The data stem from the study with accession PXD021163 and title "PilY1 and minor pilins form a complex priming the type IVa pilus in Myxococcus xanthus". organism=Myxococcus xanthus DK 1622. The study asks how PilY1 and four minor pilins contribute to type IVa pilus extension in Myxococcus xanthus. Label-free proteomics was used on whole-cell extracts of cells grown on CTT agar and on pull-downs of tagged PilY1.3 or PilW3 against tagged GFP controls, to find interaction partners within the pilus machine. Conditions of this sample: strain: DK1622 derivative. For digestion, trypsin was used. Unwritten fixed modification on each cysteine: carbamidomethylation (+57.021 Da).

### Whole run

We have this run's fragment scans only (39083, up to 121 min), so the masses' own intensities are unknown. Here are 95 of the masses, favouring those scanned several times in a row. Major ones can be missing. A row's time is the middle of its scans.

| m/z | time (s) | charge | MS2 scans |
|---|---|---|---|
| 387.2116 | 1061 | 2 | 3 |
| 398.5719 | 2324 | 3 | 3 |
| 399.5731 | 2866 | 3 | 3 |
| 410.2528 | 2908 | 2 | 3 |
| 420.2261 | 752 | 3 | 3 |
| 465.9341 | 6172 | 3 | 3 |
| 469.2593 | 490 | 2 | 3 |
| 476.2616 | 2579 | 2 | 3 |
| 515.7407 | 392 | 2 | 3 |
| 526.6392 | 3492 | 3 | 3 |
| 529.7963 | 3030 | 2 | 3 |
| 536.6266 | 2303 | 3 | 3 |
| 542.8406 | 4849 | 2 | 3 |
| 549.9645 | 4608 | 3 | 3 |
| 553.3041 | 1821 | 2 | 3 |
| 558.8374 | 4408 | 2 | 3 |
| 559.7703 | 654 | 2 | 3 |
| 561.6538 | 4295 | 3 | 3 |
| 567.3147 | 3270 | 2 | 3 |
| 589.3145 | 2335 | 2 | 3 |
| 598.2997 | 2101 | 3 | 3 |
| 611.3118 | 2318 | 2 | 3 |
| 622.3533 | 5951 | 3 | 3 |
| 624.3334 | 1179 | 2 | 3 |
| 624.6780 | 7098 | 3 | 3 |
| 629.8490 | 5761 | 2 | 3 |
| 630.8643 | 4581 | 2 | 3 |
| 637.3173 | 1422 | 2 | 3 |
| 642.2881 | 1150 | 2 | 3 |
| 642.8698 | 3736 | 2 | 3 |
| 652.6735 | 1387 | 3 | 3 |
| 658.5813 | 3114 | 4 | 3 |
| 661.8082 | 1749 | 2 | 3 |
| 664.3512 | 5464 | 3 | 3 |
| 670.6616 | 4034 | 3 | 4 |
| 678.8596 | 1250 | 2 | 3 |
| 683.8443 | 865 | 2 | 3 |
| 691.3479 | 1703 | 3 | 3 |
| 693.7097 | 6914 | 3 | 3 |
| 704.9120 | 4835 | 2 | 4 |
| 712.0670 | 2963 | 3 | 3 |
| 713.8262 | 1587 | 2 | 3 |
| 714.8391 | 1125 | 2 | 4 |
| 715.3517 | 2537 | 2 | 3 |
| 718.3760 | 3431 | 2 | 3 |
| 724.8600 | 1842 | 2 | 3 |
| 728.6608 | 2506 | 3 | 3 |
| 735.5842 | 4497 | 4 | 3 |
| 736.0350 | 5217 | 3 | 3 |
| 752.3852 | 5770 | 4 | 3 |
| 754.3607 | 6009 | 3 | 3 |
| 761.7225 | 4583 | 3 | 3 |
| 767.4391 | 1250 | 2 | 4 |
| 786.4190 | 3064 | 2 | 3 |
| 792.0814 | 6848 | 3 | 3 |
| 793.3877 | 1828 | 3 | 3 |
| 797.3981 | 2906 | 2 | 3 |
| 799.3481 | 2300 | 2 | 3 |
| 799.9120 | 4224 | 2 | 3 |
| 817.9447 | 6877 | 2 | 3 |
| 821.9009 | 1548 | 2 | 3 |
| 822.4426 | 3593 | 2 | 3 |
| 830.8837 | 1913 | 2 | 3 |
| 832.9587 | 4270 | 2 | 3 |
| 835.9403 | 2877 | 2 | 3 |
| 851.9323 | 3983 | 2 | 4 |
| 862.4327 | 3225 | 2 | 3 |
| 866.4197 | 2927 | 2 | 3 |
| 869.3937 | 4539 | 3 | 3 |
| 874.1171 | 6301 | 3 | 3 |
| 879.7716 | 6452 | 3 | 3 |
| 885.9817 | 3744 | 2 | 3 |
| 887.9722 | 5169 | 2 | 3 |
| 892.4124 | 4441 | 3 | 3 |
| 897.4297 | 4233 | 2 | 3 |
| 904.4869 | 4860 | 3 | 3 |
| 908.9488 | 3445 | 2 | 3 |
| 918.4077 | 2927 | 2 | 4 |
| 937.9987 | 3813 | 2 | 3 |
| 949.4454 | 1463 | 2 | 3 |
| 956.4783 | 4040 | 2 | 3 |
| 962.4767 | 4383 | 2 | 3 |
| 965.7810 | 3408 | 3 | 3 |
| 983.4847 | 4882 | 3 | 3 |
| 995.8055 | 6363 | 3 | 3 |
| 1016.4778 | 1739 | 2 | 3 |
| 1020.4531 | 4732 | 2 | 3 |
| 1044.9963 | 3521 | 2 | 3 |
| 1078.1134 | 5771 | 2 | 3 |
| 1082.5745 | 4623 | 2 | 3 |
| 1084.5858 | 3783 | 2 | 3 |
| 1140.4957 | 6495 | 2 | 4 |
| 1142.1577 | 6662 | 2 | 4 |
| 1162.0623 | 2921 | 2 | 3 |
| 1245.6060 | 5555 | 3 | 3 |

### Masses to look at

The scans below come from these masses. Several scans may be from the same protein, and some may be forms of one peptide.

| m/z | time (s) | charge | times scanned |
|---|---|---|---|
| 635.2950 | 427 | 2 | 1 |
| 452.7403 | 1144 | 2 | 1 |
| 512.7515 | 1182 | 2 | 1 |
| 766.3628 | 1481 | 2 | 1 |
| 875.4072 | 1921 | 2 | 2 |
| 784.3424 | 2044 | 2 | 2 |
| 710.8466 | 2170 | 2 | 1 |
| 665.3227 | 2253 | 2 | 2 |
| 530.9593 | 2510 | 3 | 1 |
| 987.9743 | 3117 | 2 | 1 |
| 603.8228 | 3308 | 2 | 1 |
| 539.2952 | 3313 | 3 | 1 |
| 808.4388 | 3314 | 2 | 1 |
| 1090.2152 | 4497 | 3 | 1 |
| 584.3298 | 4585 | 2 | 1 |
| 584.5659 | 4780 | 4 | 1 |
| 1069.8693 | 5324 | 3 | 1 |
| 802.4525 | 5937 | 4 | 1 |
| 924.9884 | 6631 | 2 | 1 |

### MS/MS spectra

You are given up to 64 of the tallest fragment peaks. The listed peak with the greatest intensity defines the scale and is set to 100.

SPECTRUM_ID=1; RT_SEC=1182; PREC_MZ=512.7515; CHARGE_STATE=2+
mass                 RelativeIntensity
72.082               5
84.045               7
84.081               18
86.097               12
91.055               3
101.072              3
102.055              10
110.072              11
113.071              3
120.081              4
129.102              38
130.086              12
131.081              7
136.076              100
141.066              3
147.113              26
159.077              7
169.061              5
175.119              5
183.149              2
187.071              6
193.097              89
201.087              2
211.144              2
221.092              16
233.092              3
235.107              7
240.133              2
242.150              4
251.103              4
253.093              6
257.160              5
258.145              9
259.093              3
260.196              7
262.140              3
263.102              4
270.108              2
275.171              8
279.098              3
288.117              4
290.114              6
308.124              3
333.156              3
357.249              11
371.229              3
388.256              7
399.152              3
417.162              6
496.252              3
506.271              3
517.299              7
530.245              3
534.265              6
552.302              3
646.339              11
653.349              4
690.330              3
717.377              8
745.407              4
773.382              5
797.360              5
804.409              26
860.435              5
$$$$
Ranked matches:
#1 GYSAEELQK - firm
From: Peptidase, M16B family member (MXAN_7497, Q1CVH3)
Fragment annotation:
ion	m/z
y1 +K	147.113
y2 +Q	275.171
y3 +L	388.256
y4 +E	517.299
y5 +E	646.339
y6 +A	717.377
y7 +S	804.409
b2 +GY	221.092
b3 +S	308.124
y1-H2O	129.102
y1-NH3	130.086
y2-H2O	257.160
y2-NH3	258.145
y3-NH3	371.229
b3-H2O	290.114
a2	193.097
internal SA-CO	131.081
internal SA-H2O	141.066
internal SA	159.077
internal AE	201.087
internal YS-H2O	233.092
internal LQ	242.150
internal YS	251.103
internal EE	259.093
internal SAE-H2O	270.108
internal SAE	288.117
internal SAEE	417.162
Imm-E-H2O	84.045
Imm-K-NH3	84.081
Imm-L/I	86.097
Imm-Q	101.072
Imm-E	102.055
Imm-Y	136.076

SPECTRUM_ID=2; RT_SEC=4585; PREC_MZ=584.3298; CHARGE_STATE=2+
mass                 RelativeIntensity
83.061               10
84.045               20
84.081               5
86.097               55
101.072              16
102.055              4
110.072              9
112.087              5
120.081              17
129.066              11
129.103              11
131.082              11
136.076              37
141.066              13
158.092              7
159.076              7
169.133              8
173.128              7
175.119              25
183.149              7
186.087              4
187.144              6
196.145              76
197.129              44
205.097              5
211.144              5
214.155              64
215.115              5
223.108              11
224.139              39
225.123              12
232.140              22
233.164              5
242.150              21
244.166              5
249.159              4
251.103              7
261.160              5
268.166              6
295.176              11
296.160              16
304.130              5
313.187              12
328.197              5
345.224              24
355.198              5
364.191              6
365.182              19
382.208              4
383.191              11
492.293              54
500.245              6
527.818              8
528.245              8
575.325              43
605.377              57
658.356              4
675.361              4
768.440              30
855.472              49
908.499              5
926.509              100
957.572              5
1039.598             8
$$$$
Ranked matches:
#1 QLASYLFLGR - firm
From: Peptidase, M16B family member (MXAN_7497, Q1CVH3)
Fragment annotation:
ion	m/z
y1 +R	175.119
y2 +G	232.140
y3 +L	345.224
y4 +F	492.293
y5 +L	605.377
y6 +Y	768.440
y7 +S	855.472
y8 +A	926.509
y9 +L	1039.598
b2 +QL	242.150
b3 +A	313.187
y1-NH3	158.092
y2-NH3	215.115
y3-NH3	328.197
y8-H2O	908.499
b2-H2O	224.139
b2-NH3	225.123
b3-H2O	295.176
b3-NH3	296.160
b4-H2O	382.208
b4-NH3	383.191
b6-H2O	658.356
a1	101.072
a2	214.155
precursor-H2O(2+)	575.325
internal AS-CO	131.082
internal AS-H2O	141.066
internal AS	159.076
internal SY-CO	223.108
internal LF-CO	233.164
internal SY	251.103
internal LF	261.160
Imm-Q-NH3	84.045
Imm-L/I	86.097
Imm-R-NH3	112.087
Imm-F	120.081
Imm-Y	136.076

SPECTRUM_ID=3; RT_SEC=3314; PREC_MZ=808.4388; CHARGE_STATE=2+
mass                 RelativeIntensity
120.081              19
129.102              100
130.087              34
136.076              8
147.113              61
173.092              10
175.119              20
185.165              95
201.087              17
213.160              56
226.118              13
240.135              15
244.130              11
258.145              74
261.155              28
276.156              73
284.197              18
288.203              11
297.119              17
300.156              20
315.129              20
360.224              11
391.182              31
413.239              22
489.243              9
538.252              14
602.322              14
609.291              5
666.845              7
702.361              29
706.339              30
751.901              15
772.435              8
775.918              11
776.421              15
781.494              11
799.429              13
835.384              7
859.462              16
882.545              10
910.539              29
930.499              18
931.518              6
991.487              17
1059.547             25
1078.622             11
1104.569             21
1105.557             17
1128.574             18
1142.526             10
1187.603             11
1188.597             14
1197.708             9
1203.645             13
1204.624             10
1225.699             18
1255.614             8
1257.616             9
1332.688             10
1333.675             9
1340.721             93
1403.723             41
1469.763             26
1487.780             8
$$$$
Ranked matches:
#1 LVAEVLREPAFDEK - firm
From: Peptidase, M16B family member (MXAN_7497, Q1CVH3)
Fragment annotation:
ion	m/z
y1 +K	147.113
y2 +E	276.156
y3 +D	391.182
y4 +F	538.252
y5 +A	609.291
y6 +P	706.339
y7 +E	835.384
y8 +R	991.487
y9 +L	1104.569
y10 +V	1203.645
y10(2+)	602.322
y11 +E	1332.688
y11(2+)	666.845
y12 +A	1403.723
y12(2+)	702.361
y13(2+) +V	751.901
b2 +LV	213.160
b3 +A	284.197
b4 +E	413.239
b7 +VLR	781.494
b8 +E	910.539
b10 +PA	1078.622
b11 +F	1225.699
b12 +D	1340.721
b13 +E	1469.763
y1-H2O	129.102
y1-NH3	130.087
y2-H2O	258.145
a2	185.165
a8	882.545
a11	1197.708
precursor-H2O(2+)	799.429
internal AE-CO	173.092
internal AE	201.087
internal VAE	300.156
Imm-F	120.081

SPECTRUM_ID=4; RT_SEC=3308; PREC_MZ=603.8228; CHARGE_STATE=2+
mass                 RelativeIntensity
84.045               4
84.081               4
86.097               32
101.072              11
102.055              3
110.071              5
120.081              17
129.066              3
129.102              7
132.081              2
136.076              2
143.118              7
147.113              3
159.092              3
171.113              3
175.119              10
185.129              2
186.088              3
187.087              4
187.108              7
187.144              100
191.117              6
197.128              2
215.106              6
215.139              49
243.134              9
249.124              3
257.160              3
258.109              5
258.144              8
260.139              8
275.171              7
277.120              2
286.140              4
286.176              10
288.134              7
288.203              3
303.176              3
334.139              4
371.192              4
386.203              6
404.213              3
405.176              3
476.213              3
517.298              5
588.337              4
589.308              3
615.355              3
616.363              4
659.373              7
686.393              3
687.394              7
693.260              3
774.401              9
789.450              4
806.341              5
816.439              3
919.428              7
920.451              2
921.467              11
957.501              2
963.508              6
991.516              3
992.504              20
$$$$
Ranked matches:
#1 TLAFDAALEQK - firm
From: Peptidase, M16B family member (MXAN_7497, Q1CVH3)
Fragment annotation:
ion	m/z
y1 +K	147.113
y2 +Q	275.171
y3 +E	404.213
y4 +L	517.298
y5 +A	588.337
y6 +A	659.373
y7 +D	774.401
y8 +F	921.467
y9 +A	992.504
b2 +TL	215.139
b3 +A	286.176
y1-H2O	129.102
y2-H2O	257.160
y2-NH3	258.144
y3-H2O	386.203
b2-H2O	197.128
a2	187.144
internal LA	185.129
internal LE	243.134
internal EQ	258.109
internal AFD	334.139
internal LEQ	371.192
internal AFDA	405.176
Imm-E-H2O	84.045
Imm-K-NH3	84.081
Imm-L/I	86.097
Imm-Q	101.072
Imm-E	102.055
Imm-F	120.081

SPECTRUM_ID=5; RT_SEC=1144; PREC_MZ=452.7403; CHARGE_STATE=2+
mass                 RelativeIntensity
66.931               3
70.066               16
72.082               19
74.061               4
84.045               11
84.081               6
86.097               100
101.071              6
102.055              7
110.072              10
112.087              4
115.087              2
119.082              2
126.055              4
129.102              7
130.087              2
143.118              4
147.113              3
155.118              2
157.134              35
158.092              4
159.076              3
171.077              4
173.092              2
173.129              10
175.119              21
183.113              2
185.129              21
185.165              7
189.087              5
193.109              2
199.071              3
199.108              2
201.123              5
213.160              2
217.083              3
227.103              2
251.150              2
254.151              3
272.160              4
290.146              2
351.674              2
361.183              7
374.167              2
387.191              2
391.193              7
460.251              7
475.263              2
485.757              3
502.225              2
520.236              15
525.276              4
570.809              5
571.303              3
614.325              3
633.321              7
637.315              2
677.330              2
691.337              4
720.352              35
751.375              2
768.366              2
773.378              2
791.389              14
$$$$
Ranked matches:
#1 LASLESER - firm
From: Peptidase, M16B family member (MXAN_7497, Q1CVH3)
Fragment annotation:
ion	m/z
y1 +R	175.119
y3 +SE	391.193
y4 +E	520.236
y5 +L	633.321
y6 +S	720.352
y7 +A	791.389
b2 +LA	185.129
b3 +S	272.160
y1-NH3	158.092
y3-NH3	374.167
y4-H2O	502.225
y6-H2O(2+)	351.674
y7-H2O	773.378
y7-H2O(2+)	387.191
b3-H2O	254.151
a2	157.134
internal AS	159.076
internal SL-CO	173.129
internal SL-H2O	183.113
internal ES-CO	189.087
internal ES-H2O	199.071
internal SL	201.123
internal ES	217.083
Imm-E-H2O	84.045
Imm-L/I	86.097
Imm-E	102.055
Imm-R-NH3	112.087

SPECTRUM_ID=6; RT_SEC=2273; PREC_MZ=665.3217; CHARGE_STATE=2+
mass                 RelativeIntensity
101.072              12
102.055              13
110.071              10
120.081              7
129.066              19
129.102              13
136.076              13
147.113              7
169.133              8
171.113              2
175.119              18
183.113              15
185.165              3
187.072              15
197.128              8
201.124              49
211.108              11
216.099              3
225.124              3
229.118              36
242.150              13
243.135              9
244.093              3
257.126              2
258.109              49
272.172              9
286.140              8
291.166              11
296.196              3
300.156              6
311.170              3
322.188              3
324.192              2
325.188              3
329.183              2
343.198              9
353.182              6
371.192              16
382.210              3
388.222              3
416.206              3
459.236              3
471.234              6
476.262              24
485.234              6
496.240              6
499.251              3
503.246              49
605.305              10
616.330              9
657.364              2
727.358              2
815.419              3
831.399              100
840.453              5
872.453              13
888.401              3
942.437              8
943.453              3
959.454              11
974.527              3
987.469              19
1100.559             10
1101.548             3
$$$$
Ranked matches:
#1 AGELQPEEPGFR - good
From: Membrane protein (MXAN_2527, Q1D9C7)
Fragment annotation:
ion	m/z
y1 +R	175.119
y2 +F	322.188
y4 +PG	476.262
y5 +E	605.305
y7 +PE	831.399
y7(2+)	416.206
y8 +Q	959.454
b2 +AG	129.066
b3 +E	258.109
b4 +L	371.192
b5 +Q	499.251
y4-NH3	459.236
y8-NH3	942.437
b4-H2O	353.182
a2	101.072
a4	343.198
internal GE	187.072
internal EL-H2O	225.124
internal LQ	242.150
internal EL	243.135
internal GEL	300.156
Imm-E	102.055
Imm-F	120.081

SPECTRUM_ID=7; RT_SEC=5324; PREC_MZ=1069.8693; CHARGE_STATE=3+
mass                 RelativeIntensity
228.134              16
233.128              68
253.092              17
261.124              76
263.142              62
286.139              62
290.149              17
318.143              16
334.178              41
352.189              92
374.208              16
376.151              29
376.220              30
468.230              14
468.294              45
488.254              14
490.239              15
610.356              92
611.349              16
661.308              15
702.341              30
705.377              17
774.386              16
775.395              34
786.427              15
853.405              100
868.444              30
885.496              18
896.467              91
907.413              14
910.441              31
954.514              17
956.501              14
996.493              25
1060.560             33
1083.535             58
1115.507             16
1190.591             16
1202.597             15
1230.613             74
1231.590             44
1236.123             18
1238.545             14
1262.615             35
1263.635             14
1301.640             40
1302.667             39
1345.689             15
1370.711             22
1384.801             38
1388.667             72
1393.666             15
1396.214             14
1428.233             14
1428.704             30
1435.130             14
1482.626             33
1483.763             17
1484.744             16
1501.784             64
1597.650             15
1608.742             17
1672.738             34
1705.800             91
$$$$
Ranked matches:
#1 GVEMPAGQHPVVVSLPGYSAFSQYTEVASAK with an M+1 precursor - good
From: PEGA domain-containing protein (MXAN_2482, Q1D9H1)
Fragment annotation:
ion	m/z
y4	376.220
y7 +TEV	705.377
y8 +Y	868.444
y9 +Q	996.493
y10 +S	1083.535
y11 +F	1230.613
y12 +A	1301.640
y13 +S	1388.667
y15 +GY	1608.742
y16 +P	1705.800
y16(2+)	853.405
b3 +GVE	286.139
b9	907.413
b12 +PVV	1202.597
b15 +VSL	1501.784
y9-NH3(2+)	490.239
y25-H2O(2+)	1302.667
b14-H2O	1370.711
b15-H2O	1483.763
b15-NH3	1484.744
internal PGY	318.143

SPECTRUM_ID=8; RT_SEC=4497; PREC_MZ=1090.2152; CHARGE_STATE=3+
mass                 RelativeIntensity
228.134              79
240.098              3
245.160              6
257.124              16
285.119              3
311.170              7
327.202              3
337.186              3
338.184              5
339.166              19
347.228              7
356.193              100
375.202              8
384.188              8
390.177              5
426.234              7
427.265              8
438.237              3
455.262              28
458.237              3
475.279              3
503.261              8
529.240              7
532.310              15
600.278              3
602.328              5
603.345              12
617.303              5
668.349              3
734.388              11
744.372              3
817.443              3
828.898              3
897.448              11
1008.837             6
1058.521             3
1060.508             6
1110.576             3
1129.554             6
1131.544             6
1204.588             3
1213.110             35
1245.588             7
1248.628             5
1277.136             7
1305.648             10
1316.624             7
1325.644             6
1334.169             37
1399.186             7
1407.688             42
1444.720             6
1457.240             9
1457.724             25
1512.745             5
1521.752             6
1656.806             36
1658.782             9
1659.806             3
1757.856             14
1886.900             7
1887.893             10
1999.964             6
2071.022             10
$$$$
Ranked matches:
#1 VQQVFGGGAPASVALETPDKANAYYMAGQSLK - firm
From: Peptidase, M16B family member (MXAN_7497, Q1CVH3)
Fragment annotation:
ion	m/z
y3 +SLK	347.228
y5 +GQ	532.310
y6 +A	603.345
y7 +M	734.388
y8 +Y	897.448
y9 +Y	1060.508
y10 +A	1131.544
y11 +N	1245.588
y12 +A	1316.624
y13 +K	1444.720
y15 +PD	1656.806
y15(2+)	828.898
y16 +T	1757.856
y17 +E	1886.900
y18 +L	1999.964
y19 +A	2071.022
y23(2+)	1213.110
y24(2+) +A	1248.628
y25(2+) +G	1277.136
y26(2+) +G	1305.648
y27(2+) +G	1334.169
y28(2+) +F	1407.688
y29(2+) +V	1457.240
b2 +VQ	228.134
b3 +Q	356.193
b4 +V	455.262
b5 +F	602.328
y23-NH3(2+)	1204.588
y27-NH3(2+)	1325.644
y28-NH3(2+)	1399.186
y30-NH3(2+)	1512.745
b3-H2O	338.184
b3-NH3	339.166
b4-NH3	438.237
a4	427.265
internal QQ	257.124
internal QVF	375.202
internal PASVA	426.234
internal QQVF	503.261
y17 M+1	1887.893

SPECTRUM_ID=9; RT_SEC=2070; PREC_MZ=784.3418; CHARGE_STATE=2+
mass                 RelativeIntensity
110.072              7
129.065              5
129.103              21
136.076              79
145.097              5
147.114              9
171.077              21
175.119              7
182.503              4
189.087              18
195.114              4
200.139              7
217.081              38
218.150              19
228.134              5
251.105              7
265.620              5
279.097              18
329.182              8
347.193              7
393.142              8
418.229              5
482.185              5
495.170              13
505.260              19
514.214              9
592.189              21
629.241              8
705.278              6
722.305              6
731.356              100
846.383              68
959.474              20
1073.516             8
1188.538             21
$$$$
Ranked matches:
#1 TDYDNLDPESAEAK - firm
From: PEGA domain-containing protein (MXAN_2482, Q1D9H1)
Fragment annotation:
ion	m/z
y1 +K	147.114
y2 +A	218.150
y3 +E	347.193
y4 +A	418.229
y5 +S	505.260
y7 +PE	731.356
y8 +D	846.383
y9 +L	959.474
y10 +N	1073.516
y11 +D	1188.538
b2 +TD	217.081
b4 +YD	495.170
b6 +NL	722.305
y1-H2O	129.103
y2-H2O	200.139
y3-H2O	329.182
b5-NH3	592.189
b6-NH3	705.278
a2	189.087
internal NL	228.134
internal DY-CO	251.105
internal DY	279.097
internal YDN	393.142
internal PESAE	514.214
Imm-Y	136.076

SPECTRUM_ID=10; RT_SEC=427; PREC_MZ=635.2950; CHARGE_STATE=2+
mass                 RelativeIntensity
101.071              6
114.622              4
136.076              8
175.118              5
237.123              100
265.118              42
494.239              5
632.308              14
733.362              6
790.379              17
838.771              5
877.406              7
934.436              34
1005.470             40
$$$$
Ranked matches:
#1 TYAGSGTGTGAGNR - firm
From: GSPII_E domain/HD domain/response regulator (MXAN_2807, Q1D8J9)
Fragment annotation:
ion	m/z
y1 +R	175.118
y7	632.308
y8 +T	733.362
y9 +G	790.379
y10 +S	877.406
y11 +G	934.436
y12 +A	1005.470
b2 +TY	265.118
y12-H2O(2+)	494.239
a2	237.123
Imm-Y	136.076

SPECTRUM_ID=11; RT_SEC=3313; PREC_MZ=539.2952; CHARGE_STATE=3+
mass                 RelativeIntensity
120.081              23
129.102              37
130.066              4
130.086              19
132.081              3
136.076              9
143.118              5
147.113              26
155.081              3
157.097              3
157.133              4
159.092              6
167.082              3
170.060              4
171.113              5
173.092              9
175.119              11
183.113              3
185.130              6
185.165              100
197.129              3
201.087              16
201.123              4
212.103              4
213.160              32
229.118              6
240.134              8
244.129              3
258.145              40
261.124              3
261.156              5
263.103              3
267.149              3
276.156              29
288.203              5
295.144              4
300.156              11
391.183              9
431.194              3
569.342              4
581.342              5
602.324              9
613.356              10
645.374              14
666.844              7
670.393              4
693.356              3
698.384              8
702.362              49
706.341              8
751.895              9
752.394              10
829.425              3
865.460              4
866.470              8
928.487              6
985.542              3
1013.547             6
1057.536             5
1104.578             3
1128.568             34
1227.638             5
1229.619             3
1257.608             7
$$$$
Same neutral mass as scan 3, at another charge and at about the same time. The peaks in common include scan 3's y2, y3, y6, y9, y10(2+), y11(2+), y12(2+) and y13(2+).
Ranked matches:
#1 LVAEVLREPAFDEK - firm
From: Peptidase, M16B family member (MXAN_7497, Q1CVH3)
Fragment annotation:
ion	m/z
y1 +K	147.113
y2 +E	276.156
y3 +D	391.183
y6 +PAF	706.341
y9 +LRE	1104.578
y10(2+) +V	602.324
y11(2+) +E	666.844
y12(2+) +A	702.362
y13(2+) +V	751.895
b2 +LV	213.160
b11(2+)	613.356
y1-H2O	129.102
y1-NH3	130.086
y2-H2O	258.145
y12-H2O(2+)	693.356
a2	185.165
internal VA-CO	143.118
internal VA	171.113
internal AE-CO	173.092
internal AE	201.087
internal EV-CO	201.123
internal EV	229.118
internal FD	263.103
internal VAE	300.156
internal PAFD	431.194
Imm-F	120.081
y13(2+) M+1	752.394

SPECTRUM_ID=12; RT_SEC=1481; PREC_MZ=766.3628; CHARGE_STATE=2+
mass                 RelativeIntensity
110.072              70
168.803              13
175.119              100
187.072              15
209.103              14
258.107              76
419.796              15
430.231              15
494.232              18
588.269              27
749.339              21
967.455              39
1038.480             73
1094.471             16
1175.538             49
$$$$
Ranked matches:
#1 DAAVHASTEQAFER - good
From: PEGA domain-containing protein (MXAN_2482, Q1D9H1)
Fragment annotation:
ion	m/z
y1 +R	175.119
y8	967.455
y9 +A	1038.480
y10 +H	1175.538
y10(2+)	588.269
b2 +DA	187.072
b3 +A	258.107
b5 +VH	494.232
internal HA	209.103
Imm-H	110.072

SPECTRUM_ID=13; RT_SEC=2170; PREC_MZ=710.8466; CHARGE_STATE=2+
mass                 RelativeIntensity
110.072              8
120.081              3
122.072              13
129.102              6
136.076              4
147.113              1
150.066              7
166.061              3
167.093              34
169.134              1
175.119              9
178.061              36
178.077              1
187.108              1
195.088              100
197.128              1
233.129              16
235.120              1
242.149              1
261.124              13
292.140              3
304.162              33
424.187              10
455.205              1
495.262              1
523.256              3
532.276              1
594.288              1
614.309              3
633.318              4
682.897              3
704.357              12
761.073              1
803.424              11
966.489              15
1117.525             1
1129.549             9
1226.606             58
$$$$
Ranked matches:
#1 GHPYYVATLDER - firm
From: Peptidase, M16B family member (MXAN_7497, Q1CVH3)
Fragment annotation:
ion	m/z
y1 +R	175.119
y2 +E	304.162
y4 +LD	532.276
y5 +T	633.318
y6 +A	704.357
y7 +V	803.424
y8 +Y	966.489
y9 +Y	1129.549
y10 +P	1226.606
b2 +GH	195.088
b3 +P	292.140
b4 +Y	455.205
b10	1117.525
a2	167.093
internal PY-CO	233.129
internal HP	235.120
internal PY	261.124
internal PYY	424.187
internal PYYV	523.256
internal PYYVA	594.288
Imm-H	110.072
Imm-Y	136.076

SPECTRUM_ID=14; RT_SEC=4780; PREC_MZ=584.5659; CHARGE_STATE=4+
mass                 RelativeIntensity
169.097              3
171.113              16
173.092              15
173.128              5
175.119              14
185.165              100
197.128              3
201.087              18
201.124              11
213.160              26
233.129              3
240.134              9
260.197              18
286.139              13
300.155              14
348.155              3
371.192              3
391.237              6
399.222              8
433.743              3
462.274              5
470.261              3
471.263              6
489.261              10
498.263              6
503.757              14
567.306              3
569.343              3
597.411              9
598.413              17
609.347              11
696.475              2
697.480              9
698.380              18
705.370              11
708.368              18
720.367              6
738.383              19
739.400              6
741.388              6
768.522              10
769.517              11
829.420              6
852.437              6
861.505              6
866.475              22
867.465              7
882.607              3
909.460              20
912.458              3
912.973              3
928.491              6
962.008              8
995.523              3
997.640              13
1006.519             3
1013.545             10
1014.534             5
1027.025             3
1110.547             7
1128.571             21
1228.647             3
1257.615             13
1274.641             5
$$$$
Compared with scan 11, the neutral mass is about 719.37 Da heavier. Shared peaks include that scan's b2. Moved by the same mass, divided by the ion's charge: that scan's y1 to 866.475 (y7 here), y2 to 995.523 (y8 here), y3 to 1110.547 (y9 here), y10(2+) to 962.008 (y16(2+) here).
Ranked matches:
#1 LVAEVLREPAFDEKEFAMLK - firm
From: Peptidase, M16B family member (MXAN_7497, Q1CVH3)
Fragment annotation:
ion	m/z
y2 +LK	260.197
y3 +M	391.237
y4 +A	462.274
y5 +F	609.347
y6 +E	738.383
y7 +K	866.475
y7(2+)	433.743
y8 +E	995.523
y8(2+)	498.263
y9 +D	1110.547
y10 +F	1257.615
y16(2+)	962.008
y18(3+) +AE	708.368
y19(3+) +V	741.388
b2 +LV	213.160
y6-H2O	720.367
y8-H2O(2+)	489.261
b16-H2O(2+)	928.491
a2	185.165
internal PA	169.097
internal VA	171.113
internal AE-CO	173.092
internal AE	201.087
internal VAE	300.155
internal EFA	348.155
internal VAEV	399.222

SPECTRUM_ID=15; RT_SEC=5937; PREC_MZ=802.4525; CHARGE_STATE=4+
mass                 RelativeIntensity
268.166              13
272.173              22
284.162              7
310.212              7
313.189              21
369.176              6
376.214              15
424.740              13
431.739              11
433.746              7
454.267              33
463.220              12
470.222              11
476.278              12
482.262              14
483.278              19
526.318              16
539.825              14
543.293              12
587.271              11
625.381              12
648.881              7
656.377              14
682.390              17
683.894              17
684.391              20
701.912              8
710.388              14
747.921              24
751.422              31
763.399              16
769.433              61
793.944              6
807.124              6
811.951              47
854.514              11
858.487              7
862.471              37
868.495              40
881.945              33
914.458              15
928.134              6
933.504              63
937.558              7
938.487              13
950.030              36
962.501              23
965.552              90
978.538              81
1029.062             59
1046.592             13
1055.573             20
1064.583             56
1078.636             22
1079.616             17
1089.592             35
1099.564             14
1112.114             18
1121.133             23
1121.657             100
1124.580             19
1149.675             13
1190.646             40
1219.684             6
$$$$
Ranked matches:
#1 RLQQVGSPVLATGYLQQALAAEGLPEALRR with an M+1 precursor - firm
From: Membrane protein (MXAN_2527, Q1D9C7)
Fragment annotation:
ion	m/z
y7	854.514
y13(2+)	683.894
y14(2+) +Q	747.921
y15(2+) +Q	811.951
y16(2+) +L	868.495
y17(2+) +Y	950.030
y18(2+) +G	978.538
y19(2+) +T	1029.062
y20(2+) +A	1064.583
y21(2+) +L	1121.133
b4	526.318
b5 +V	625.381
b5(2+)	313.189
b6 +G	682.390
b7 +S	769.433
b8(2+) +P	433.746
b9 +V	965.552
b9(2+)	483.278
b10 +L	1078.636
b10(2+)	539.825
b11 +A	1149.675
y20-H2O(2+)	1055.573
y21-H2O(2+)	1112.114
b7-H2O	751.422
b7-H2O(2+)	376.214
b8-H2O(2+)	424.740
a9	937.558
internal GLP	268.166
internal SPV	284.162
internal PVL	310.212
y13(2+) M+1	684.391

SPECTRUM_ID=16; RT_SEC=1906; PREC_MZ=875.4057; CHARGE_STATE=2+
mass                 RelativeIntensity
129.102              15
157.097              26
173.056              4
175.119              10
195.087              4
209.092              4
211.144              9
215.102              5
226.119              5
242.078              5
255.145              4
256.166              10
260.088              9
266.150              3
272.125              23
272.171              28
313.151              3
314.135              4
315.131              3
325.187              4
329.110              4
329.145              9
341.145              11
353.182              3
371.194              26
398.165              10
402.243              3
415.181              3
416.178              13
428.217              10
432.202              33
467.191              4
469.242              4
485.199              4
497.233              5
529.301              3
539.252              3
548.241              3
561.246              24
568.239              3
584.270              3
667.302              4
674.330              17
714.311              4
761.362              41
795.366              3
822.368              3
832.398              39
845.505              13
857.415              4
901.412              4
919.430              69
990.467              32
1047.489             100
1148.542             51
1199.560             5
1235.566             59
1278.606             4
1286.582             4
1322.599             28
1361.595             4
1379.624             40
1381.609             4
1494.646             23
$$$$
Ranked matches:
#1 VGVDGSSTGASASIECPR - firm
From: Peptidase, M16B family member (MXAN_7497, Q1CVH3)
Fragment annotation:
ion	m/z
y1 +R	175.119
y2 +P	272.171
y3 +C	432.202
y4 +E	561.246
y5 +I	674.330
y6 +S	761.362
y7 +A	832.398
y8 +S	919.430
y9 +A	990.467
y10 +G	1047.489
y11 +T	1148.542
y12 +S	1235.566
y13 +S	1322.599
y14 +G	1379.624
y15 +D	1494.646
b2 +VG	157.097
b3 +V	256.166
b4 +D	371.194
b5 +G	428.217
y2-NH3	255.145
y3-NH3	415.181
y8-H2O	901.412
b4-H2O	353.182
b6-H2O	497.233
b7-H2O	584.270
a2	129.102
internal DG	173.056
internal VD	215.102
internal DGS-H2O	242.078
internal DGS	260.088
internal GVD	272.125
internal GVDG	329.145

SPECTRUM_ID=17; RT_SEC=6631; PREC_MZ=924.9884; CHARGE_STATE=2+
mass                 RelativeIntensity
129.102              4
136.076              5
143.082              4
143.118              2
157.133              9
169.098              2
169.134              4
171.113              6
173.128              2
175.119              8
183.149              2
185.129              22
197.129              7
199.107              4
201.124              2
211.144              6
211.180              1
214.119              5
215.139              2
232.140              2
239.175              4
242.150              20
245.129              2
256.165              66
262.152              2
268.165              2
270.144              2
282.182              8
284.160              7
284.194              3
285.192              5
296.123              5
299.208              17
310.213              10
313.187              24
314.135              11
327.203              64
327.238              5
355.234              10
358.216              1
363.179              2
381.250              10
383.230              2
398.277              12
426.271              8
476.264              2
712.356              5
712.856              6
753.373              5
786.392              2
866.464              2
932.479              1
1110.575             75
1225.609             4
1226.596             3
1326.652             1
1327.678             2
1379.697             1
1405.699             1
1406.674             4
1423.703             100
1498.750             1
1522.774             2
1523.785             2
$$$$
Ranked matches:
#1 ALAAVPTDPFLNYLMGR - firm
From: Membrane protein (MXAN_2527, Q1D9C7)
Fragment annotation:
ion	m/z
y1 +R	175.119
y2 +G	232.140
y3 +M	363.179
y4 +L	476.264
y6 +NY	753.373
y7 +L	866.464
y9 +PF	1110.575
y10 +D	1225.609
y11 +T	1326.652
y12 +P	1423.703
y12(2+)	712.356
y13 +V	1522.774
b2 +AL	185.129
b3 +A	256.165
b4 +A	327.203
b5 +V	426.271
y12-H2O	1405.699
y12-NH3	1406.674
a2	157.133
a4	299.208
a5	398.277
internal AA	143.082
internal AV-CO	143.118
internal VP-CO	169.134
internal AV	171.113
internal VP	197.129
internal PT	199.107
internal AAV	242.150
internal PF	245.129
internal AVP	268.165
internal PTD-H2O	296.123
internal PTD	314.135
internal LAAV	355.234
Imm-Y	136.076
y12(2+) M+1	712.856
y13 M+1	1523.785

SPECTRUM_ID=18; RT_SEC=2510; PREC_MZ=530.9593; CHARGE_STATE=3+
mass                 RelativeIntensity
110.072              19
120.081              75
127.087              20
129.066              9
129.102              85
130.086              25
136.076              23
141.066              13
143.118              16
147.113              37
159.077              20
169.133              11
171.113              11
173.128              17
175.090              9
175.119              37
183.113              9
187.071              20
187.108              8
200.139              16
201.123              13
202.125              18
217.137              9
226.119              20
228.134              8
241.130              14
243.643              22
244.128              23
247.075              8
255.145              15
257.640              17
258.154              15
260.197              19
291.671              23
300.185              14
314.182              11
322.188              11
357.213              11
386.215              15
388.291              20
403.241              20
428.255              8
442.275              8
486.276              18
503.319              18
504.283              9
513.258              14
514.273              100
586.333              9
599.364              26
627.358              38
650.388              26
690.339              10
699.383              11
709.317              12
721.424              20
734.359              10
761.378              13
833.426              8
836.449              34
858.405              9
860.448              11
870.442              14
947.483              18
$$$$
Ranked matches:
#1 TRQQLQDAFDKLK - firm
From: Peptidase, M16B family member (MXAN_7497, Q1CVH3)
Fragment annotation:
ion	m/z
y1 +K	147.113
y2 +L	260.197
y3 +K	388.291
y4 +D	503.319
y5 +F	650.388
y6 +A	721.424
y7 +D	836.449
b2 +TR	258.154
b3 +Q	386.215
b4 +Q	514.273
b4(2+)	257.640
b5 +L	627.358
b5(2+)	314.182
b7 +QD	870.442
y1-H2O	129.102
y1-NH3	130.086
y8-NH3	947.483
b2-NH3	241.130
a4	486.276
a5	599.364
internal DA-CO	159.077
internal DA	187.071
internal DK	244.128
internal DKL	357.213
internal FDKL	504.283
Imm-F	120.081

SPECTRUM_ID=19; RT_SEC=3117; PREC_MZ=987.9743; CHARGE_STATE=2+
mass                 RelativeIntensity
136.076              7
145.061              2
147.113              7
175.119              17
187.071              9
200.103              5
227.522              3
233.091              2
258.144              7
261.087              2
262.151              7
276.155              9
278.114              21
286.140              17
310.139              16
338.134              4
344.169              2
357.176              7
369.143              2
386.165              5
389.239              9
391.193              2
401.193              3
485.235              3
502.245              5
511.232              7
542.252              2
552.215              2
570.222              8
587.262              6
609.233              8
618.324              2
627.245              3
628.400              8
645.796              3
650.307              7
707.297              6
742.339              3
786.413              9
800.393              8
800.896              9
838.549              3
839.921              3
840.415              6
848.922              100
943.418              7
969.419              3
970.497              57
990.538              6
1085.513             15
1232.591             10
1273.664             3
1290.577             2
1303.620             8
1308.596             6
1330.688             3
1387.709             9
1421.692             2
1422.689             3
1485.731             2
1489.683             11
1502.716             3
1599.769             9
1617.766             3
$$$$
Ranked matches:
#1 DAVAQGEAFDPSPANIESR with an M+1 precursor - good
From: Peptidase, M16B family member (MXAN_7497, Q1CVH3)
Fragment annotation:
ion	m/z
y1 +R	175.119
y2 +S	262.151
y3 +E	391.193
y5 +NI	618.324
y7 +PA	786.413
y9 +PS	970.497
y10 +D	1085.513
y11 +F	1232.591
y12 +A	1303.620
y14 +GE	1489.683
y15 +Q	1617.766
b2 +DA	187.071
b3 +V	286.140
b4 +A	357.176
b5 +Q	485.235
b6 +G	542.252
b8 +EA	742.339
a3	258.144
internal AQGE	386.165

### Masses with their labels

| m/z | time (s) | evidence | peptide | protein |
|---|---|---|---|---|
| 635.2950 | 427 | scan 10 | TYAGSGTGTGAGNR | GSPII_E domain/HD domain/response regulator (Q1D8J9) |
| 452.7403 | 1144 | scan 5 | LASLESER | Peptidase, M16B family member (Q1CVH3) |
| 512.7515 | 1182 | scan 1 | GYSAEELQK | Peptidase, M16B family member (Q1CVH3) |
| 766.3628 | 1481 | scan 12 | DAAVHASTEQAFER | PEGA domain-containing protein (Q1D9H1) |
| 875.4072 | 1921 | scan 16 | VGVDGSSTGASASIECPR | Peptidase, M16B family member (Q1CVH3) |
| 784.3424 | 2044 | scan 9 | TDYDNLDPESAEAK | PEGA domain-containing protein (Q1D9H1) |
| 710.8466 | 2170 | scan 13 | GHPYYVATLDER | Peptidase, M16B family member (Q1CVH3) |
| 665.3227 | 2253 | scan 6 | AGELQPEEPGFR | Membrane protein (Q1D9C7) |
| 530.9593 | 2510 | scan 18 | TRQQLQDAFDKLK | Peptidase, M16B family member (Q1CVH3) |
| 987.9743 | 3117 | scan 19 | DAVAQGEAFDPSPANIESR with an M+1 precursor | Peptidase, M16B family member (Q1CVH3) |
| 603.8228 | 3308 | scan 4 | TLAFDAALEQK | Peptidase, M16B family member (Q1CVH3) |
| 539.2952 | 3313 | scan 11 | LVAEVLREPAFDEK | Peptidase, M16B family member (Q1CVH3) |
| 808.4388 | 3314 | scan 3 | LVAEVLREPAFDEK | Peptidase, M16B family member (Q1CVH3) |
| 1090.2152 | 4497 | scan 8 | VQQVFGGGAPASVALETPDKANAYYMAGQSLK | Peptidase, M16B family member (Q1CVH3) |
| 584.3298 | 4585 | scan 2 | QLASYLFLGR | Peptidase, M16B family member (Q1CVH3) |
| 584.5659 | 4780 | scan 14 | LVAEVLREPAFDEKEFAMLK | Peptidase, M16B family member (Q1CVH3) |
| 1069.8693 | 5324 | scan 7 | GVEMPAGQHPVVVSLPGYSAFSQYTEVASAK with an M+1 precursor | PEGA domain-containing protein (Q1D9H1) |
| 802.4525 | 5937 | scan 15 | RLQQVGSPVLATGYLQQALAAEGLPEALRR with an M+1 precursor | Membrane protein (Q1D9C7) |
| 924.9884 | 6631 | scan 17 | ALAAVPTDPFLNYLMGR | Membrane protein (Q1D9C7) |

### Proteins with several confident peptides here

- Scans 1, 2, 3, 4, 5, 8, 11, 13, 14, 16, 18 and 19: 11 peptides of Peptidase, M16B family member (MXAN_7497, Q1CVH3). These scans cover residues 500-518, 578-590, 593-610, 619-638, 642-649, 671-682, 740-771, 856-864 and 886-906 of its 953 residues.
- Scans 6, 15 and 17: 3 peptides of Membrane protein (MXAN_2527, Q1D9C7). These scans cover residues 567-578 and 687-733 of its 795 residues.
- Scans 7, 9 and 12: 3 peptides of PEGA domain-containing protein (MXAN_2482, Q1D9H1). These scans cover residues 183-196, 305-335 and 354-367 of its 500 residues.